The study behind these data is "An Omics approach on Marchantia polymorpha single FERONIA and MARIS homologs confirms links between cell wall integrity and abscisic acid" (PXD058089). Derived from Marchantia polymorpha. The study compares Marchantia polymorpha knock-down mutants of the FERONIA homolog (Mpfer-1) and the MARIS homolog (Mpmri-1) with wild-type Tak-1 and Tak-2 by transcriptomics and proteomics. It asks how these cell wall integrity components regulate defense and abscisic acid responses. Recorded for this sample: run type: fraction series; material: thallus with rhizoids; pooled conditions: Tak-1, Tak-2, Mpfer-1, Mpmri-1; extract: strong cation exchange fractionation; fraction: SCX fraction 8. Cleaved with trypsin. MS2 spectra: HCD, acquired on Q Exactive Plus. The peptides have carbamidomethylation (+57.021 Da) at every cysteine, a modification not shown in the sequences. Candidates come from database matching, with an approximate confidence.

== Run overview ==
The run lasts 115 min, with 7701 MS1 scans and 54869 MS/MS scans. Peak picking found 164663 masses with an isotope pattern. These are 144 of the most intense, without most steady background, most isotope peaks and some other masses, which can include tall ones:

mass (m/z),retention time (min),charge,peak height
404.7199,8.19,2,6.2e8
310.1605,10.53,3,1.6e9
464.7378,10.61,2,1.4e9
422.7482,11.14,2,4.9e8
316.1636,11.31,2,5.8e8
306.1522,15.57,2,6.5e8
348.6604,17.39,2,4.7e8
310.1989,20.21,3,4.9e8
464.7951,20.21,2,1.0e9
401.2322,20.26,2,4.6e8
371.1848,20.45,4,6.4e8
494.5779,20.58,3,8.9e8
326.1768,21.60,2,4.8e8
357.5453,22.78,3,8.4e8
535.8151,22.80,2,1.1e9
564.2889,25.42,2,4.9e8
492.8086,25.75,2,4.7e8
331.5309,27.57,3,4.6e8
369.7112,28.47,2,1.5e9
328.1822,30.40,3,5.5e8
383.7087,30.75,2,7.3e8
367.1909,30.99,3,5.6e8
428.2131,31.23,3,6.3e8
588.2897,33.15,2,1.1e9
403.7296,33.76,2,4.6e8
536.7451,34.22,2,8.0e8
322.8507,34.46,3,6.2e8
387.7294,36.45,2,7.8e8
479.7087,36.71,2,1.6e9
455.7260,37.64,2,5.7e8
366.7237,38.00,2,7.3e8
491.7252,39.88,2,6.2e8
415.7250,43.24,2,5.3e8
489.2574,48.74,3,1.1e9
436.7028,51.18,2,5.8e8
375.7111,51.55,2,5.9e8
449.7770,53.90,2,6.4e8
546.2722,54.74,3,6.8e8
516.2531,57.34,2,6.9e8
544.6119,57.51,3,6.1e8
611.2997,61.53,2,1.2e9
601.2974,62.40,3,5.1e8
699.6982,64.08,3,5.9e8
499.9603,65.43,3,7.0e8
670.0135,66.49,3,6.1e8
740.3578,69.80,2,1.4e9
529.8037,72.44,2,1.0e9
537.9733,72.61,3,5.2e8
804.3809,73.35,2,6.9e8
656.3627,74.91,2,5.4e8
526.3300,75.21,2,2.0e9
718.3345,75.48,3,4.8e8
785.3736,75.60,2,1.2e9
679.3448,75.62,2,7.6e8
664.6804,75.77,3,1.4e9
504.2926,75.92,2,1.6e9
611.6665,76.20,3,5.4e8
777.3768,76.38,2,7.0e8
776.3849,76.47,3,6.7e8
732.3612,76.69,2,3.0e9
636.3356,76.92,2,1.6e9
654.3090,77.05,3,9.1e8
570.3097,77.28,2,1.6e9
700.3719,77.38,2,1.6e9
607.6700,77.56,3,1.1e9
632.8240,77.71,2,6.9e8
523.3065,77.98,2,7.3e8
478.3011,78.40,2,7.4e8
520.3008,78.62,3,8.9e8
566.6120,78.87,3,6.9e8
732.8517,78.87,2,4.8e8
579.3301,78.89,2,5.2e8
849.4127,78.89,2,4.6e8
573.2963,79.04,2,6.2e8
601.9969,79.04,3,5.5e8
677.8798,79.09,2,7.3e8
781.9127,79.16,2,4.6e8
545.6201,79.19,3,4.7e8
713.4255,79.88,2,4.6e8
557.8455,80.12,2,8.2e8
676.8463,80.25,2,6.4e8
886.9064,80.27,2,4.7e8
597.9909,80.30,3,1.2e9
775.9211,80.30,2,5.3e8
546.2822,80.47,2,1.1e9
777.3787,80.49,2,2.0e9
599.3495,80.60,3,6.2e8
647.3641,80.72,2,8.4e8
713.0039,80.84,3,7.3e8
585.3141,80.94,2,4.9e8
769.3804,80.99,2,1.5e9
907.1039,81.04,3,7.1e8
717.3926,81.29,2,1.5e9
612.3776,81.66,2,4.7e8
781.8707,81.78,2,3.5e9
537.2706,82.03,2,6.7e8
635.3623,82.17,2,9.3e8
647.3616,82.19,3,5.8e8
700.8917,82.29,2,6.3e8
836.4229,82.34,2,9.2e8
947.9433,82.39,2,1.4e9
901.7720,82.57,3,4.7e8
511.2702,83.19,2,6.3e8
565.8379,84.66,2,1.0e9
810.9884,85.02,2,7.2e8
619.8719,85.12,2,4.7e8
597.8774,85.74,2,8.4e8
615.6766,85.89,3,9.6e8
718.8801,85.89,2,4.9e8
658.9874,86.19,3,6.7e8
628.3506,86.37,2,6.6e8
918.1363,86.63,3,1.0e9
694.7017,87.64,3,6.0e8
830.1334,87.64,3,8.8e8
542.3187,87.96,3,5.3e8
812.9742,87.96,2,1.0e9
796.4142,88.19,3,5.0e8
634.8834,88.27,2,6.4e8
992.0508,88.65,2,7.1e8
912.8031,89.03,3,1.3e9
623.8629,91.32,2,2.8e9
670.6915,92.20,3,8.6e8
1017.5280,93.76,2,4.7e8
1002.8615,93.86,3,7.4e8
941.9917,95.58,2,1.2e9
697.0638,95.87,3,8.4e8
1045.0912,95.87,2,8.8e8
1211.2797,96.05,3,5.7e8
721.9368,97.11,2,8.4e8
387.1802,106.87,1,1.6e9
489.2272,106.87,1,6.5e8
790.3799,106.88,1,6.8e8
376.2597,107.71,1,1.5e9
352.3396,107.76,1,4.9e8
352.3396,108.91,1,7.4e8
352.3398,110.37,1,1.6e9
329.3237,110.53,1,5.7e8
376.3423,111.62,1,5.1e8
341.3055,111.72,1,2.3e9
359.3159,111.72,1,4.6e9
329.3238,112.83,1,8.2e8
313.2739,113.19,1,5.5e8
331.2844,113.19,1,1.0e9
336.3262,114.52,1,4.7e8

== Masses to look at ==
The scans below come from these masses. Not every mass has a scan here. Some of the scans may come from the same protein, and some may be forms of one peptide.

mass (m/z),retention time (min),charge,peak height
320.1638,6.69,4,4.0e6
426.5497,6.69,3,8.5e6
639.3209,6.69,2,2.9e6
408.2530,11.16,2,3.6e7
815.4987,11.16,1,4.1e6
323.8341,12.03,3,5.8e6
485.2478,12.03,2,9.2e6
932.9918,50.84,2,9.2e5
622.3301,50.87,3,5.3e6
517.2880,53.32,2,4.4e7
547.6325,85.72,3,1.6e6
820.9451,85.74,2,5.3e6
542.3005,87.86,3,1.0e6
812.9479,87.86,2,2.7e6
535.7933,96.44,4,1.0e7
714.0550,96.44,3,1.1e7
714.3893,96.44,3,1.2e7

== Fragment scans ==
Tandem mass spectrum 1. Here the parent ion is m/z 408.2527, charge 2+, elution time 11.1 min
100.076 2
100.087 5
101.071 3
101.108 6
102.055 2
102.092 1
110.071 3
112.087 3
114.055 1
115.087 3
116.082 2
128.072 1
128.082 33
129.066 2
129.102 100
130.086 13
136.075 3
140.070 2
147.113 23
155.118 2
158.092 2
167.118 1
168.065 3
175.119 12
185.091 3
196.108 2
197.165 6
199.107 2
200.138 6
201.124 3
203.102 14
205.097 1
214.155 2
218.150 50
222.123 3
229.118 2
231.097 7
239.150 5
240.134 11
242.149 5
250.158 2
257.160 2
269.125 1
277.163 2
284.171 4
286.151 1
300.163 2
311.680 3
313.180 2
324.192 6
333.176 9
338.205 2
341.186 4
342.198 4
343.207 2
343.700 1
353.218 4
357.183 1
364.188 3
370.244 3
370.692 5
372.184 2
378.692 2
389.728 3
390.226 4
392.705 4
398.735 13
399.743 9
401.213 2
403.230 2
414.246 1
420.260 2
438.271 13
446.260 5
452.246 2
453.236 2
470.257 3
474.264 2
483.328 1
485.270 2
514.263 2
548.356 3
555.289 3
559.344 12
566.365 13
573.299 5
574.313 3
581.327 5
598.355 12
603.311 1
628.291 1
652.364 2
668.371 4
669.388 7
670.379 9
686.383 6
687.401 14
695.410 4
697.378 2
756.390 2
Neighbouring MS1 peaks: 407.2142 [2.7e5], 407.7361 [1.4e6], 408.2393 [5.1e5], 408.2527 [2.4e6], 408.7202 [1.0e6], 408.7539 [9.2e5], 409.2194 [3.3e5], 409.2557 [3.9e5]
Match: KQLIDAK
Estimated probability: 99%
From: Uncharacterized protein (AXG93_1962s1700, A0A176WF98)
Annotated peaks:
* 147.11 = y1
* 218.15 = y2
* 333.18 = y3
* 446.26 = y4
* 559.34 = y5
* 687.40 = y6
* 257.16 = b2
* 370.24 = b3
* 483.33 = b4
* 598.36 = b5
* 669.39 = b6
* 129.10 = y1-H2O
* 130.09 = y1-NH3
* 200.14 = y2-H2O
* 201.12 = y2-NH3
* 670.38 = y6-NH3
* 239.15 = b2-H2O
* 240.13 = b2-NH3
* 353.22 = b3-NH3
* 581.33 = b5-NH3
* 652.36 = b6-NH3
* 101.11 = a1
* 399.74 = precursor-NH3 2+
* 470.26 = internal-QLID
* 101.07 = immonium Q

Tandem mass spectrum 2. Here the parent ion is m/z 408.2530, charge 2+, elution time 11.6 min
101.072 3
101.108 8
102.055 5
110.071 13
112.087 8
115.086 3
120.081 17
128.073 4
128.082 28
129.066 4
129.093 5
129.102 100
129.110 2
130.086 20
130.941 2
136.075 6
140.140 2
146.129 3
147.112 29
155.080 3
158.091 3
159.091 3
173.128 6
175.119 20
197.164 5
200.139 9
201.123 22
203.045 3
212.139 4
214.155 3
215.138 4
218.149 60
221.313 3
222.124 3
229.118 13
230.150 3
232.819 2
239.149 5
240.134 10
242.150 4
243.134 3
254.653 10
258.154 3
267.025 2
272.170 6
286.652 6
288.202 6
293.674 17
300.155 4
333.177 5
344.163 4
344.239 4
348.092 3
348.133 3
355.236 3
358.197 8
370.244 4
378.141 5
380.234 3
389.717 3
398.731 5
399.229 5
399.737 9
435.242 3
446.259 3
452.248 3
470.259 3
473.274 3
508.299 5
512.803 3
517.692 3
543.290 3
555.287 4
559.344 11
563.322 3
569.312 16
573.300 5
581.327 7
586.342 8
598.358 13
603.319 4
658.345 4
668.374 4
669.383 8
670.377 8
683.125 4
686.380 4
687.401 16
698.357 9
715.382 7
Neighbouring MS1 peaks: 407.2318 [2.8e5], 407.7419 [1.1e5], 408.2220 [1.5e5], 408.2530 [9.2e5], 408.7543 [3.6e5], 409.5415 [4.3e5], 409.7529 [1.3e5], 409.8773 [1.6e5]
Same precursor as scan 1. Recurring here: scan 1's b3, b5, y1, y2, y3, y4, y5 and y6.
Match: KQLIDAK
Estimated probability: 99%
From: Uncharacterized protein (AXG93_1962s1700, A0A176WF98)
Annotated peaks:
* 147.11 = y1
* 218.15 = y2
* 333.18 = y3
* 446.26 = y4
* 559.34 = y5
* 687.40 = y6
* 370.24 = b3
* 598.36 = b5
* 129.10 = y1-H2O
* 130.09 = y1-NH3
* 200.14 = y2-H2O
* 201.12 = y2-NH3
* 670.38 = y6-NH3
* 239.15 = b2-H2O
* 240.13 = b2-NH3
* 581.33 = b5-NH3
* 101.11 = a1
* 399.74 = precursor-NH3 2+
* 300.16 = internal-IDA
* 355.24 = internal-QLI
* 470.26 = internal-QLID
* 101.07 = immonium Q

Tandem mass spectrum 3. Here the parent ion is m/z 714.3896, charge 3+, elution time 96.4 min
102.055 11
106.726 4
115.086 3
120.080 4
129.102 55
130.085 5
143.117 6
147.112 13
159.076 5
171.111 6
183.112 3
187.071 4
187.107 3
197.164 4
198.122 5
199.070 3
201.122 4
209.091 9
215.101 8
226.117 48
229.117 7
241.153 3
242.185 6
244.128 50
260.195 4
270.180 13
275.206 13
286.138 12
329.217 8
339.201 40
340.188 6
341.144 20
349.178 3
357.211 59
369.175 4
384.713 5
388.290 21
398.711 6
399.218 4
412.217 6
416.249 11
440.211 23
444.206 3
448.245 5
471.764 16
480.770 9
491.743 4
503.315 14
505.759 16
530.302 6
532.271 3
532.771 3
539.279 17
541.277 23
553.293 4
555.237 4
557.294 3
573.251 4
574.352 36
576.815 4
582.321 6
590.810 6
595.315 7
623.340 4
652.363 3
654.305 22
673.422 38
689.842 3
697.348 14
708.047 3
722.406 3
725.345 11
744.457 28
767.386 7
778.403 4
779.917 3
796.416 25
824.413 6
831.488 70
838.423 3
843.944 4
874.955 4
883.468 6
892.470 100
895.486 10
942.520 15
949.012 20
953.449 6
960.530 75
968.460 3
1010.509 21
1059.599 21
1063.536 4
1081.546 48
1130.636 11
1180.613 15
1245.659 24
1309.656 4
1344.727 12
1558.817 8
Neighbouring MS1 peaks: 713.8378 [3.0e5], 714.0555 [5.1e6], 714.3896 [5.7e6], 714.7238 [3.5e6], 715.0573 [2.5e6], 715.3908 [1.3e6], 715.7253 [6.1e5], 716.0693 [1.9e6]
Match: DKLPQDVVDAVESAVADLKK picked at isotope +1
Estimated probability: 99%
From: Uncharacterized protein (AXG93_1962s1700, A0A176WF98)
Annotated peaks:
* 147.11 = y1
* 275.21 = y2
* 388.29 = y3
* 503.32 = y4
* 574.35 = y5
* 673.42 = y6
* 744.46 = y7
* 831.49 = y8
* 416.25 = y8 2+
* 960.53 = y9
* 480.77 = y9 2+
* 1059.60 = y10
* 530.30 = y10 2+
* 1130.64 = y11
* 1245.66 = y12
* 623.34 = y12 2+
* 1344.73 = y13
* 722.41 = y14 2+
* 1558.82 = y15
* 779.92 = y15 2+
* 843.94 = y16 2+
* 892.47 = y17 2+
* 595.32 = y17 3+
* 949.01 = y18 2+
* 244.13 = b2
* 357.21 = b3
* 582.32 = b5
* 697.35 = b6
* 349.18 = b6 2+
* 796.42 = b7
* 398.71 = b7 2+
* 895.49 = b8
* 448.25 = b8 2+
* 1010.51 = b9
* 505.76 = b9 2+
* 1081.55 = b10
* 541.28 = b10 2+
* 1180.61 = b11
* 590.81 = b11 2+
* 1309.66 = b12
* 129.10 = y1-H2O
* 130.09 = y1-NH3
* 942.52 = y9-H2O
* 471.76 = y9-H2O 2+
* 883.47 = y17-H2O 2+
* 226.12 = b2-H2O
* 339.20 = b3-H2O
* 340.19 = b3-NH3
* 778.40 = b7-H2O
* 1063.54 = b10-H2O
* 532.27 = b10-H2O 2+
* 689.84 = b13-H2O 2+
* 329.22 = a3
* 708.05 = precursor-H2O 3+
* 143.12 = internal-AV-CO
* 159.08 = internal-SA
* 171.11 = internal-AV
* 187.07 = internal-DA
* 187.11 = internal-DV-CO
* 201.12 = internal-VE-CO
* 215.10 = internal-DV
* 229.12 = internal-VE
* 242.19 = internal-KL
* 286.14 = internal-VDA
* 341.14 = internal-PQD
* 399.22 = internal-VADL
* 440.21 = internal-PQDV
* 539.28 = internal-PQDVV
* 654.31 = internal-PQDVVD
* 102.06 = immonium E
* 532.77 = b10-H2O 2+ iso1

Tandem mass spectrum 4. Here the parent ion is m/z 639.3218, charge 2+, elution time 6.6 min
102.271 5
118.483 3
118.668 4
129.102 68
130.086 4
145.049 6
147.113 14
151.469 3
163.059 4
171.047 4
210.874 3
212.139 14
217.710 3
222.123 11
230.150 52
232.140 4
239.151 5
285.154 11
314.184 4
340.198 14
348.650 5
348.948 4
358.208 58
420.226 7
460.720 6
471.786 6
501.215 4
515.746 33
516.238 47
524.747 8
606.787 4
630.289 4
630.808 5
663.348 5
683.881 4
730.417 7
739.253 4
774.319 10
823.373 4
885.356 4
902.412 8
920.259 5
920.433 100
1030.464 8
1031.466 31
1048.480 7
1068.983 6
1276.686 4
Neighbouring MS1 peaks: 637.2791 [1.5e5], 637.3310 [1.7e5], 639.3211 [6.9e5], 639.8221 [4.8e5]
Match: TKQPCKDCLK
Estimated probability: 99%
From: Uncharacterized protein (AXG93_1962s1700, A0A176WF98)
Annotated peaks:
* 147.11 = y1
* 420.23 = y3
* 663.35 = y5
* 823.37 = y6
* 920.43 = y7
* 460.72 = y7 2+
* 1048.48 = y8
* 524.75 = y8 2+
* 230.15 = b2
* 358.21 = b3
* 129.10 = y1-H2O
* 130.09 = y1-NH3
* 902.41 = y7-H2O
* 1031.47 = y8-NH3
* 515.75 = y8-H2O 2+
* 516.24 = y8-NH3 2+
* 212.14 = b2-H2O
* 340.20 = b3-H2O
* 501.22 = b8-NH3 2+
* 630.81 = precursor-NH3 2+

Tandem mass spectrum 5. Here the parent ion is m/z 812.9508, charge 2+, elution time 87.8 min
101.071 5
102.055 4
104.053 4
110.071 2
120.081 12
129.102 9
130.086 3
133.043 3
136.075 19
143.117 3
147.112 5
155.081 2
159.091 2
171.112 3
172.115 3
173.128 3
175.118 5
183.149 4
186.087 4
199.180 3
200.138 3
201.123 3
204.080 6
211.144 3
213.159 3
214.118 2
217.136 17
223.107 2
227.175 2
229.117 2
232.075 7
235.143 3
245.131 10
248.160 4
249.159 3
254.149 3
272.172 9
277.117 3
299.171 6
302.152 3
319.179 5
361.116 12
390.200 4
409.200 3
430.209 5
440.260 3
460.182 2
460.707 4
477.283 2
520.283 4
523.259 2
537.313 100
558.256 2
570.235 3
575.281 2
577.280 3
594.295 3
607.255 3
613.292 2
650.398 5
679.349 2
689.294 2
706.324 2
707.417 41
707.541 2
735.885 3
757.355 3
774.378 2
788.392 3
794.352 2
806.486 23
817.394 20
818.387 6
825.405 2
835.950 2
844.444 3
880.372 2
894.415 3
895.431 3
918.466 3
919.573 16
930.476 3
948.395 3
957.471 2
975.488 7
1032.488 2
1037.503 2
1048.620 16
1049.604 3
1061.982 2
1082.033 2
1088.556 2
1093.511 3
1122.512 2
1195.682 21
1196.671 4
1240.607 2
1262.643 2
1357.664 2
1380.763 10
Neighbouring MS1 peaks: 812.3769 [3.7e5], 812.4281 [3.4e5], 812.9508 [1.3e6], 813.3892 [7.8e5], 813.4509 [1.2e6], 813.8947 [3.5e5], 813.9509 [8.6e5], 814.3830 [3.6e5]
Match: MLGQFELVGIPPAPR
Estimated probability: 99%
From: Uncharacterized protein (AXG93_1962s1700, A0A176WF98)
Annotated peaks:
* 175.12 = y1
* 272.17 = y2
* 440.26 = y4
* 537.31 = y5
* 650.40 = y6
* 707.42 = y7
* 806.49 = y8
* 919.57 = y9
* 1048.62 = y10
* 1195.68 = y11
* 1380.76 = y13
* 245.13 = b2
* 302.15 = b3
* 430.21 = b4
* 577.28 = b5
* 706.32 = b6
* 918.47 = b8
* 975.49 = b9
* 520.28 = y5-NH3
* 689.29 = b6-NH3
* 957.47 = b9-H2O
* 217.14 = a2
* 143.12 = internal-LG-CO
* 171.11 = internal-LG
* 183.15 = internal-IP-CO
* 186.09 = internal-GQ
* 211.14 = internal-IP
* 213.16 = internal-LV
* 277.12 = internal-FE
* 299.17 = internal-LGQ
* 390.20 = internal-FEL
* 101.07 = immonium Q
* 102.06 = immonium E
* 104.05 = immonium M
* 120.08 = immonium F

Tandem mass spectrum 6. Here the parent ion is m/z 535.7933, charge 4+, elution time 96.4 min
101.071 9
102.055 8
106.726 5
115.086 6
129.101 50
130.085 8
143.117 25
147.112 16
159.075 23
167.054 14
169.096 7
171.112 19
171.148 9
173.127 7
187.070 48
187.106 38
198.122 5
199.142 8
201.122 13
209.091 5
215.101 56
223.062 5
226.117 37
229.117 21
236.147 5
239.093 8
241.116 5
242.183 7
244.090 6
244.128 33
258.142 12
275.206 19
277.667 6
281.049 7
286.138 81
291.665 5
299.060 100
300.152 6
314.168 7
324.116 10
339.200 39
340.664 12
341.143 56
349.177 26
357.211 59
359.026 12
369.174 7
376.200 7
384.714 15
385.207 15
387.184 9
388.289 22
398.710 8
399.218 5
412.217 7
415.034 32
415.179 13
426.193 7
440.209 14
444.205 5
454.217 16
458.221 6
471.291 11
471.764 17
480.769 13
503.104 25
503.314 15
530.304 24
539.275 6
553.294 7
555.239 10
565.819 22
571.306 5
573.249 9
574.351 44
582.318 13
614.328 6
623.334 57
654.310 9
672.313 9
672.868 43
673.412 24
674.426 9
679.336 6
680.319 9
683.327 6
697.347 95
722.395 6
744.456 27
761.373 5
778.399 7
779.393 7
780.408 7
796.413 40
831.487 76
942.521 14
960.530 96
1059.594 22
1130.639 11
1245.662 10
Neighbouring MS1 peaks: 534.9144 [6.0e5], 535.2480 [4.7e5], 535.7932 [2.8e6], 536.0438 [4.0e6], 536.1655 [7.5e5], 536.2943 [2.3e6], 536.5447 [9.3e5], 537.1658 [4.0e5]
Match: DKLPQDVVDAVESAVADLKK
Estimated probability: 99%
From: Uncharacterized protein (AXG93_1962s1700, A0A176WF98)
Annotated peaks:
* 147.11 = y1
* 275.21 = y2
* 388.29 = y3
* 503.31 = y4
* 574.35 = y5
* 744.46 = y7
* 831.49 = y8
* 960.53 = y9
* 480.77 = y9 2+
* 1059.59 = y10
* 530.30 = y10 2+
* 1130.64 = y11
* 565.82 = y11 2+
* 1245.66 = y12
* 623.33 = y12 2+
* 672.87 = y13 2+
* 722.40 = y14 2+
* 244.13 = b2
* 357.21 = b3
* 582.32 = b5
* 291.67 = b5 2+
* 697.35 = b6
* 349.18 = b6 2+
* 796.41 = b7
* 398.71 = b7 2+
* 129.10 = y1-H2O
* 130.09 = y1-NH3
* 942.52 = y9-H2O
* 471.76 = y9-H2O 2+
* 614.33 = y12-H2O 2+
* 226.12 = b2-H2O
* 339.20 = b3-H2O
* 679.34 = b6-H2O
* 680.32 = b6-NH3
* 340.66 = b6-NH3 2+
* 778.40 = b7-H2O
* 779.39 = b7-NH3
* 143.12 = internal-AV-CO
* 159.08 = internal-SA
* 171.11 = internal-AV
* 171.15 = internal-VV-CO
* 187.07 = internal-DA
* 187.11 = internal-DV-CO
* 199.14 = internal-VV
* 201.12 = internal-VE-CO
* 215.10 = internal-DV
* 229.12 = internal-VE
* 242.18 = internal-KL
* 244.09 = internal-QD
* 258.14 = internal-SAV
* 286.14 = internal-VDA
* 300.15 = internal-AVE
* 314.17 = internal-DVV
* 341.14 = internal-PQD
* 385.21 = internal-VVDA
* 387.18 = internal-AVES
* 399.22 = internal-VADL
* 415.18 = internal-DAVE
* 440.21 = internal-PQDV
* 539.28 = internal-PQDVV
* 101.07 = immonium Q
* 102.06 = immonium E

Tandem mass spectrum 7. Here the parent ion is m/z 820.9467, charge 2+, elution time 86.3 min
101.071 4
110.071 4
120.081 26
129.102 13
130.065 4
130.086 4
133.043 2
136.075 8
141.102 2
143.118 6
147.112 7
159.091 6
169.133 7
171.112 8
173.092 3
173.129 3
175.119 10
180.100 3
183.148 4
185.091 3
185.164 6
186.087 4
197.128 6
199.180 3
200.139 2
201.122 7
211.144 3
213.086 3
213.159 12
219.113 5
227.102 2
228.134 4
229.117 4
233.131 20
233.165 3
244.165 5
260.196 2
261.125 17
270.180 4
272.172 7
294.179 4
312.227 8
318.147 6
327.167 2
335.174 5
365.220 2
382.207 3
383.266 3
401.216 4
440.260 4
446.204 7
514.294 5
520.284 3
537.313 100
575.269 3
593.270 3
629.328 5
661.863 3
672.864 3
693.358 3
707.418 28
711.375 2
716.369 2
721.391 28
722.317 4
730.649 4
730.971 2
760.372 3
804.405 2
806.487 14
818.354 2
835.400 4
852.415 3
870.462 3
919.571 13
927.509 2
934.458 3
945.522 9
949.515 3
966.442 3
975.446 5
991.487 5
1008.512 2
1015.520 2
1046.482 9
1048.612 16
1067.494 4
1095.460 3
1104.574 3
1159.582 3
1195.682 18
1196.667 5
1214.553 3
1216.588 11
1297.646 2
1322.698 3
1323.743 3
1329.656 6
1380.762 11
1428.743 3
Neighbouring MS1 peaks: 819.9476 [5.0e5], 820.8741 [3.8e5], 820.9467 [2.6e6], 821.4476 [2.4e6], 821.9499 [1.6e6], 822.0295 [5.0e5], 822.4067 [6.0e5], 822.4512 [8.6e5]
Against scan 5, the neutral mass is about 15.99 Da heavier. The peaks in common include that scan's y4, y5, y7, y8, y9, y10, y11 and y13. Shifted by that mass: scan 5's b2 to 261.13, b3 to 318.15, b4 to 446.20, b5 to 593.27, b6 to 722.32.
Match: M(+15.99)LGQFELVGIPPAPR
Estimated probability: 99%
From: Uncharacterized protein (AXG93_1962s1700, A0A176WF98)
Annotated peaks:
* 175.12 = y1
* 272.17 = y2
* 440.26 = y4
* 537.31 = y5
* 707.42 = y7
* 806.49 = y8
* 919.57 = y9
* 1048.61 = y10
* 1195.68 = y11
* 1323.74 = y12
* 1380.76 = y13
* 261.13 = b2
* 318.15 = b3
* 446.20 = b4
* 593.27 = b5
* 722.32 = b6
* 835.40 = b7
* 991.49 = b9
* 1104.57 = b10
* 520.28 = y5-NH3
* 197.13 = b2-CH4SO
* 382.21 = b4-CH4SO
* 575.27 = b5-H2O
* 233.13 = a2
* 143.12 = internal-LG-CO
* 171.11 = internal-LG
* 183.15 = internal-IP-CO
* 185.16 = internal-LV-CO
* 186.09 = internal-GQ
* 211.14 = internal-IP
* 213.16 = internal-LV
* 270.18 = internal-LVG
* 365.22 = internal-GIPP
* 383.27 = internal-LVGI
* 101.07 = immonium Q
* 120.08 = immonium F

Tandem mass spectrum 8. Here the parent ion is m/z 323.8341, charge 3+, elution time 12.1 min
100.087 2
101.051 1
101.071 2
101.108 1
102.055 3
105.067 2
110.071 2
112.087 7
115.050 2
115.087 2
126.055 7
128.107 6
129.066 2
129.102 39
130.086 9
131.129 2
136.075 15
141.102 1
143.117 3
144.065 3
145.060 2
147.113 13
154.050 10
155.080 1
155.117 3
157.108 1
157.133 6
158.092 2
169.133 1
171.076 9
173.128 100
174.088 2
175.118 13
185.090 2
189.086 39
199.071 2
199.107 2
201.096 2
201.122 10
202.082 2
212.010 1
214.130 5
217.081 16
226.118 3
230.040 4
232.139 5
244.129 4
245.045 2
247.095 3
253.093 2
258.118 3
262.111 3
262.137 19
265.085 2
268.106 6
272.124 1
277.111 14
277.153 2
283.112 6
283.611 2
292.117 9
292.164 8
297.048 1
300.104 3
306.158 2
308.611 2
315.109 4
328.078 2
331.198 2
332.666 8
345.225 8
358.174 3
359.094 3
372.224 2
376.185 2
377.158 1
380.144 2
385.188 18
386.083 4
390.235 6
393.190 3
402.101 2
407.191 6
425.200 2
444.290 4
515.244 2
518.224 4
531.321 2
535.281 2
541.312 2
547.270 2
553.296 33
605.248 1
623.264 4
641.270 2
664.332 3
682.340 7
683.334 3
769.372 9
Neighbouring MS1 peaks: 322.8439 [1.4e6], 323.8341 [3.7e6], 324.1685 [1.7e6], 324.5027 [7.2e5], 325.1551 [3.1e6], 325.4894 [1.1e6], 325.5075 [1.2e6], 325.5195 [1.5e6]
Match: SLSEYKDK
Estimated probability: 99%
From: Uncharacterized protein (AXG93_1962s1700, A0A176WF98)
Annotated peaks:
* 147.11 = y1
* 262.14 = y2
* 390.24 = y3
* 553.30 = y4
* 277.15 = y4 2+
* 682.34 = y5
* 769.37 = y6
* 385.19 = y6 2+
* 201.12 = b2
* 129.10 = y1-H2O
* 130.09 = y1-NH3
* 244.13 = y2-H2O
* 372.22 = y3-H2O
* 535.28 = y4-H2O
* 664.33 = y5-H2O
* 332.67 = y5-H2O 2+
* 376.19 = y6-H2O 2+
* 173.13 = a2
* 189.09 = internal-SE-CO
* 199.07 = internal-SE-H2O
* 217.08 = internal-SE
* 292.16 = internal-YK
* 380.14 = internal-SEY
* 407.19 = internal-YKD
* 101.11 = immonium K
* 102.06 = immonium E
* 136.08 = immonium Y

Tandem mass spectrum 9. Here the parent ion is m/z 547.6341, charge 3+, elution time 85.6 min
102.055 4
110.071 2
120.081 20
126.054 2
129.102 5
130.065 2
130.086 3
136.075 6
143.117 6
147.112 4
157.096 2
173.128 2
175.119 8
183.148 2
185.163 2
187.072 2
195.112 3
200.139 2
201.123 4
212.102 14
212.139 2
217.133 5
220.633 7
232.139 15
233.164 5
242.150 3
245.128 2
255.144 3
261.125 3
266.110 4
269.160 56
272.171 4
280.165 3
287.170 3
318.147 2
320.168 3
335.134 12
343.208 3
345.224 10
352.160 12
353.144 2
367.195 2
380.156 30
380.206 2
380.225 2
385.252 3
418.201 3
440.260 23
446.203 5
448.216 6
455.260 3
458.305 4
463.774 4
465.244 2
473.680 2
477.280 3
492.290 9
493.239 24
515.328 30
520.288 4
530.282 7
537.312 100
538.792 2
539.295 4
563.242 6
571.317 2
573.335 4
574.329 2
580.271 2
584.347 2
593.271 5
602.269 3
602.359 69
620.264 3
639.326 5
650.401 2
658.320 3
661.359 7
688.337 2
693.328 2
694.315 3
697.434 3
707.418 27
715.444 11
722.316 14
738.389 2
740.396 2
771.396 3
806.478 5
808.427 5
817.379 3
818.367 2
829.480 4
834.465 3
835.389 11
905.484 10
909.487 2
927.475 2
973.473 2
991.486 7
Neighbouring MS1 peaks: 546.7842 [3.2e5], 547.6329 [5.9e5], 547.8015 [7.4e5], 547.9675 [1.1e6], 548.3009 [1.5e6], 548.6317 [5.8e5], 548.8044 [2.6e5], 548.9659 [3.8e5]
The same neutral mass as scan 7, in a different charge state. Recurring here: that scan's b7, b9, y1, y2, y4, y5, y7 and y8.
Match: M(+15.99)LGQFELVGIPPAPR
Estimated probability: 99%
From: Uncharacterized protein (AXG93_1962s1700, A0A176WF98)
Annotated peaks:
* 175.12 = y1
* 272.17 = y2
* 343.21 = y3
* 440.26 = y4
* 220.63 = y4 2+
* 537.31 = y5
* 269.16 = y5 2+
* 650.40 = y6
* 707.42 = y7
* 806.48 = y8
* 261.13 = b2
* 318.15 = b3
* 446.20 = b4
* 593.27 = b5
* 722.32 = b6
* 835.39 = b7
* 991.49 = b9
* 255.14 = y2-NH3
* 520.29 = y5-NH3
* 658.32 = b6-CH4SO
* 771.40 = b7-CH4SO
* 817.38 = b7-H2O
* 818.37 = b7-NH3
* 973.47 = b9-H2O
* 129.10 = internal-VG-CO
* 157.10 = internal-VG
* 195.11 = internal-PP
* 102.06 = immonium E
* 120.08 = immonium F

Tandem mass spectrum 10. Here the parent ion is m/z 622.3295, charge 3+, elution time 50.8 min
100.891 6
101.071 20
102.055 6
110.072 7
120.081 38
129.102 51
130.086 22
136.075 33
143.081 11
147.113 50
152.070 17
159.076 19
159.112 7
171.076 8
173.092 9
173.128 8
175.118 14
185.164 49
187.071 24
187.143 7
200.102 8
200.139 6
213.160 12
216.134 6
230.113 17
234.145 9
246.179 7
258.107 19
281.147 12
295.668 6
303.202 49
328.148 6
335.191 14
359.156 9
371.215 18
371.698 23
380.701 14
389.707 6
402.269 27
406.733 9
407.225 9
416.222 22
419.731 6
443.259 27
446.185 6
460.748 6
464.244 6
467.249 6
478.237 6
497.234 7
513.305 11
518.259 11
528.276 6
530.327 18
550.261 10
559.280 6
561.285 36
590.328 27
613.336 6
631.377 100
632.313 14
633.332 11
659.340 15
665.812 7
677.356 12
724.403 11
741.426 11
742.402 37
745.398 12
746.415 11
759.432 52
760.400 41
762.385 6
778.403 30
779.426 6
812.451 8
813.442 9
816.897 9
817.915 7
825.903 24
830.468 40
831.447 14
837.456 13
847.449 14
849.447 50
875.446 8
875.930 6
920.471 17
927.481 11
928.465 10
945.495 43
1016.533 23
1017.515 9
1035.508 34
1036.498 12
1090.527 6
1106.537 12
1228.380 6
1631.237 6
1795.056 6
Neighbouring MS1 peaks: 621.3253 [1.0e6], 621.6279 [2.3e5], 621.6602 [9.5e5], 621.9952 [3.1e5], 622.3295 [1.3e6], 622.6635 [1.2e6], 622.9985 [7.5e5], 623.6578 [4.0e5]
Match: KSQVFSTAADAQTQVGVK
Estimated probability: 99%
From: Uncharacterized protein (AXG93_1962s1700, A0A176WF98)
Annotated peaks:
* 147.11 = y1
* 246.18 = y2
* 303.20 = y3
* 402.27 = y4
* 530.33 = y5
* 631.38 = y6
* 759.43 = y7
* 830.47 = y8
* 945.50 = y9
* 1016.53 = y10
* 216.13 = b2
* 443.26 = b4
* 590.33 = b5
* 295.67 = b5 2+
* 677.36 = b6
* 778.40 = b7
* 389.71 = b7 2+
* 849.45 = b8
* 920.47 = b9
* 460.75 = b9 2+
* 1035.51 = b10
* 518.26 = b10 2+
* 1106.54 = b11
* 129.10 = y1-H2O
* 130.09 = y1-NH3
* 513.31 = y5-NH3
* 741.43 = y7-H2O
* 742.40 = y7-NH3
* 371.22 = y7-H2O 2+
* 812.45 = y8-H2O
* 813.44 = y8-NH3
* 406.73 = y8-H2O 2+
* 407.23 = y8-NH3 2+
* 927.48 = y9-H2O
* 928.47 = y9-NH3
* 464.24 = y9-H2O 2+
* 659.34 = b6-H2O
* 760.40 = b7-H2O
* 380.70 = b7-H2O 2+
* 831.45 = b8-H2O
* 416.22 = b8-H2O 2+
* 143.08 = internal-AA
* 159.08 = internal-AD-CO
* 173.09 = internal-TA
* 187.07 = internal-AD
* 200.10 = internal-AQ
* 230.11 = internal-QT
* 258.11 = internal-AAD
* 359.16 = internal-TAAD
* 101.07 = immonium Q
* 120.08 = immonium F

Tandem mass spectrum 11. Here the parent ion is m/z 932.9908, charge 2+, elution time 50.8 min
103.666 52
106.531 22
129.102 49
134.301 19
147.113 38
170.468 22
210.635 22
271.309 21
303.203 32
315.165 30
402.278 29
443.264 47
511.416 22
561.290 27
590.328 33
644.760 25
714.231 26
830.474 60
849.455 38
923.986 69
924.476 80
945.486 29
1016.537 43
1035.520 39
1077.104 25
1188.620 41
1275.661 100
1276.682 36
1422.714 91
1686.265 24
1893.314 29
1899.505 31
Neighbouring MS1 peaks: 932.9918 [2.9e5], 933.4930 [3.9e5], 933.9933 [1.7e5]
Same neutral mass as scan 10, in a different charge state and at about the same time. Recurring here: that scan's b8, b10, y1, y3, y4, y8, y9 and y10.
Match: KSQVFSTAADAQTQVGVK
Estimated probability: 99%
From: Uncharacterized protein (AXG93_1962s1700, A0A176WF98)
Annotated peaks:
* 147.11 = y1
* 303.20 = y3
* 402.28 = y4
* 830.47 = y8
* 945.49 = y9
* 1016.54 = y10
* 1188.62 = y12
* 1275.66 = y13
* 1422.71 = y14
* 443.26 = b4
* 590.33 = b5
* 849.46 = b8
* 1035.52 = b10
* 129.10 = y1-H2O
* 923.99 = precursor-H2O 2+
* 924.48 = precursor-NH3 2+
* 315.17 = internal-SQV

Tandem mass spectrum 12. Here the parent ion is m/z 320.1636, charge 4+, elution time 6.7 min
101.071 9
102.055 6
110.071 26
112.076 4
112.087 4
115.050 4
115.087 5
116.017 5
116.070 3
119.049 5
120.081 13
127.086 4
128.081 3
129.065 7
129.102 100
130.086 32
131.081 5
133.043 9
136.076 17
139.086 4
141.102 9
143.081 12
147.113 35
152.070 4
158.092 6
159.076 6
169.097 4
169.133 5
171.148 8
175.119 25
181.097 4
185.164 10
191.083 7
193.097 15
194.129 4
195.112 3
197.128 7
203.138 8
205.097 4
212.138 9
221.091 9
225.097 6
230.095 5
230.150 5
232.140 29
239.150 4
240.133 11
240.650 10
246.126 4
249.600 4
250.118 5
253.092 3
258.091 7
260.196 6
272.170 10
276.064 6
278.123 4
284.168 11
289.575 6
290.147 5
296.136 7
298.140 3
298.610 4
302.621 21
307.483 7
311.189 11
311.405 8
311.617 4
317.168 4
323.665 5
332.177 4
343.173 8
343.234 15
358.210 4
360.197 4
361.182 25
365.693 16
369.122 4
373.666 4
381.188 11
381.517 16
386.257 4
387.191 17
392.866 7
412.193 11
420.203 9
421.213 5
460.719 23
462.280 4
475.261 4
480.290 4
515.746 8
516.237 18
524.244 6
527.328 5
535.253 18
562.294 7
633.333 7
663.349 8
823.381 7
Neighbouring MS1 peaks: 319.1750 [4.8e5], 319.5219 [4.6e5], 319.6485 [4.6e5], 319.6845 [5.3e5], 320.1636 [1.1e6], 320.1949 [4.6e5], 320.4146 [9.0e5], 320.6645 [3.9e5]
The same neutral mass as scan 4, in a different charge state and at about the same time. Recurring here: scan 4's b2, b3, y1, y5, y6 and y7 2+.
Match: TKQPCKDCLK
Estimated probability: 99%
From: Uncharacterized protein (AXG93_1962s1700, A0A176WF98)
Annotated peaks:
* 147.11 = y1
* 260.20 = y2
* 535.25 = y4
* 663.35 = y5
* 332.18 = y5 2+
* 823.38 = y6
* 412.19 = y6 2+
* 460.72 = y7 2+
* 307.48 = y7 3+
* 392.87 = y9 3+
* 230.15 = b2
* 358.21 = b3
* 129.10 = y1-H2O
* 130.09 = y1-NH3
* 323.67 = y5-NH3 2+
* 515.75 = y8-H2O 2+
* 516.24 = y8-NH3 2+
* 212.14 = b2-H2O
* 101.07 = immonium Q
* 133.04 = immonium C(cam)

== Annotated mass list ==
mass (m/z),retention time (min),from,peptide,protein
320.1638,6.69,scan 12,TKQPCKDCLK,Uncharacterized protein (A0A176WF98)
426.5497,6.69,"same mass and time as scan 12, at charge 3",TKQPCKDCLK,Uncharacterized protein (A0A176WF98)
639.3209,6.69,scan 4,TKQPCKDCLK,Uncharacterized protein (A0A176WF98)
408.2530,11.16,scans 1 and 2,KQLIDAK,Uncharacterized protein (A0A176WF98)
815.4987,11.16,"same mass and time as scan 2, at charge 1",KQLIDAK,Uncharacterized protein (A0A176WF98)
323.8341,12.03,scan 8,SLSEYKDK,Uncharacterized protein (A0A176WF98)
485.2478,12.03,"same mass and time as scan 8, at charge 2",SLSEYKDK,Uncharacterized protein (A0A176WF98)
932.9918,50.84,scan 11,KSQVFSTAADAQTQVGVK,Uncharacterized protein (A0A176WF98)
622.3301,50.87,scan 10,KSQVFSTAADAQTQVGVK,Uncharacterized protein (A0A176WF98)
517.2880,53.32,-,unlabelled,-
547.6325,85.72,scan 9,M(+15.99)LGQFELVGIPPAPR,Uncharacterized protein (A0A176WF98)
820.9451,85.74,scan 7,M(+15.99)LGQFELVGIPPAPR,Uncharacterized protein (A0A176WF98)
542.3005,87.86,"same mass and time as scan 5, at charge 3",MLGQFELVGIPPAPR,Uncharacterized protein (A0A176WF98)
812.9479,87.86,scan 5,MLGQFELVGIPPAPR,Uncharacterized protein (A0A176WF98)
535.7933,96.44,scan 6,DKLPQDVVDAVESAVADLKK,Uncharacterized protein (A0A176WF98)
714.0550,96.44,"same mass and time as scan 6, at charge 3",DKLPQDVVDAVESAVADLKK,Uncharacterized protein (A0A176WF98)
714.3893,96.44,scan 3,DKLPQDVVDAVESAVADLKK picked at isotope +1,Uncharacterized protein (A0A176WF98)

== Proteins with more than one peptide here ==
- Scans 1, 2, 3, 4, 5, 6, 7, 8, 9, 10, 11 and 12: 6 peptides of Uncharacterized protein (AXG93_1962s1700, A0A176WF98). These scans cover residues 374-383, 480-497, 511-525, 588-594 and 607-632 of its 690 residues.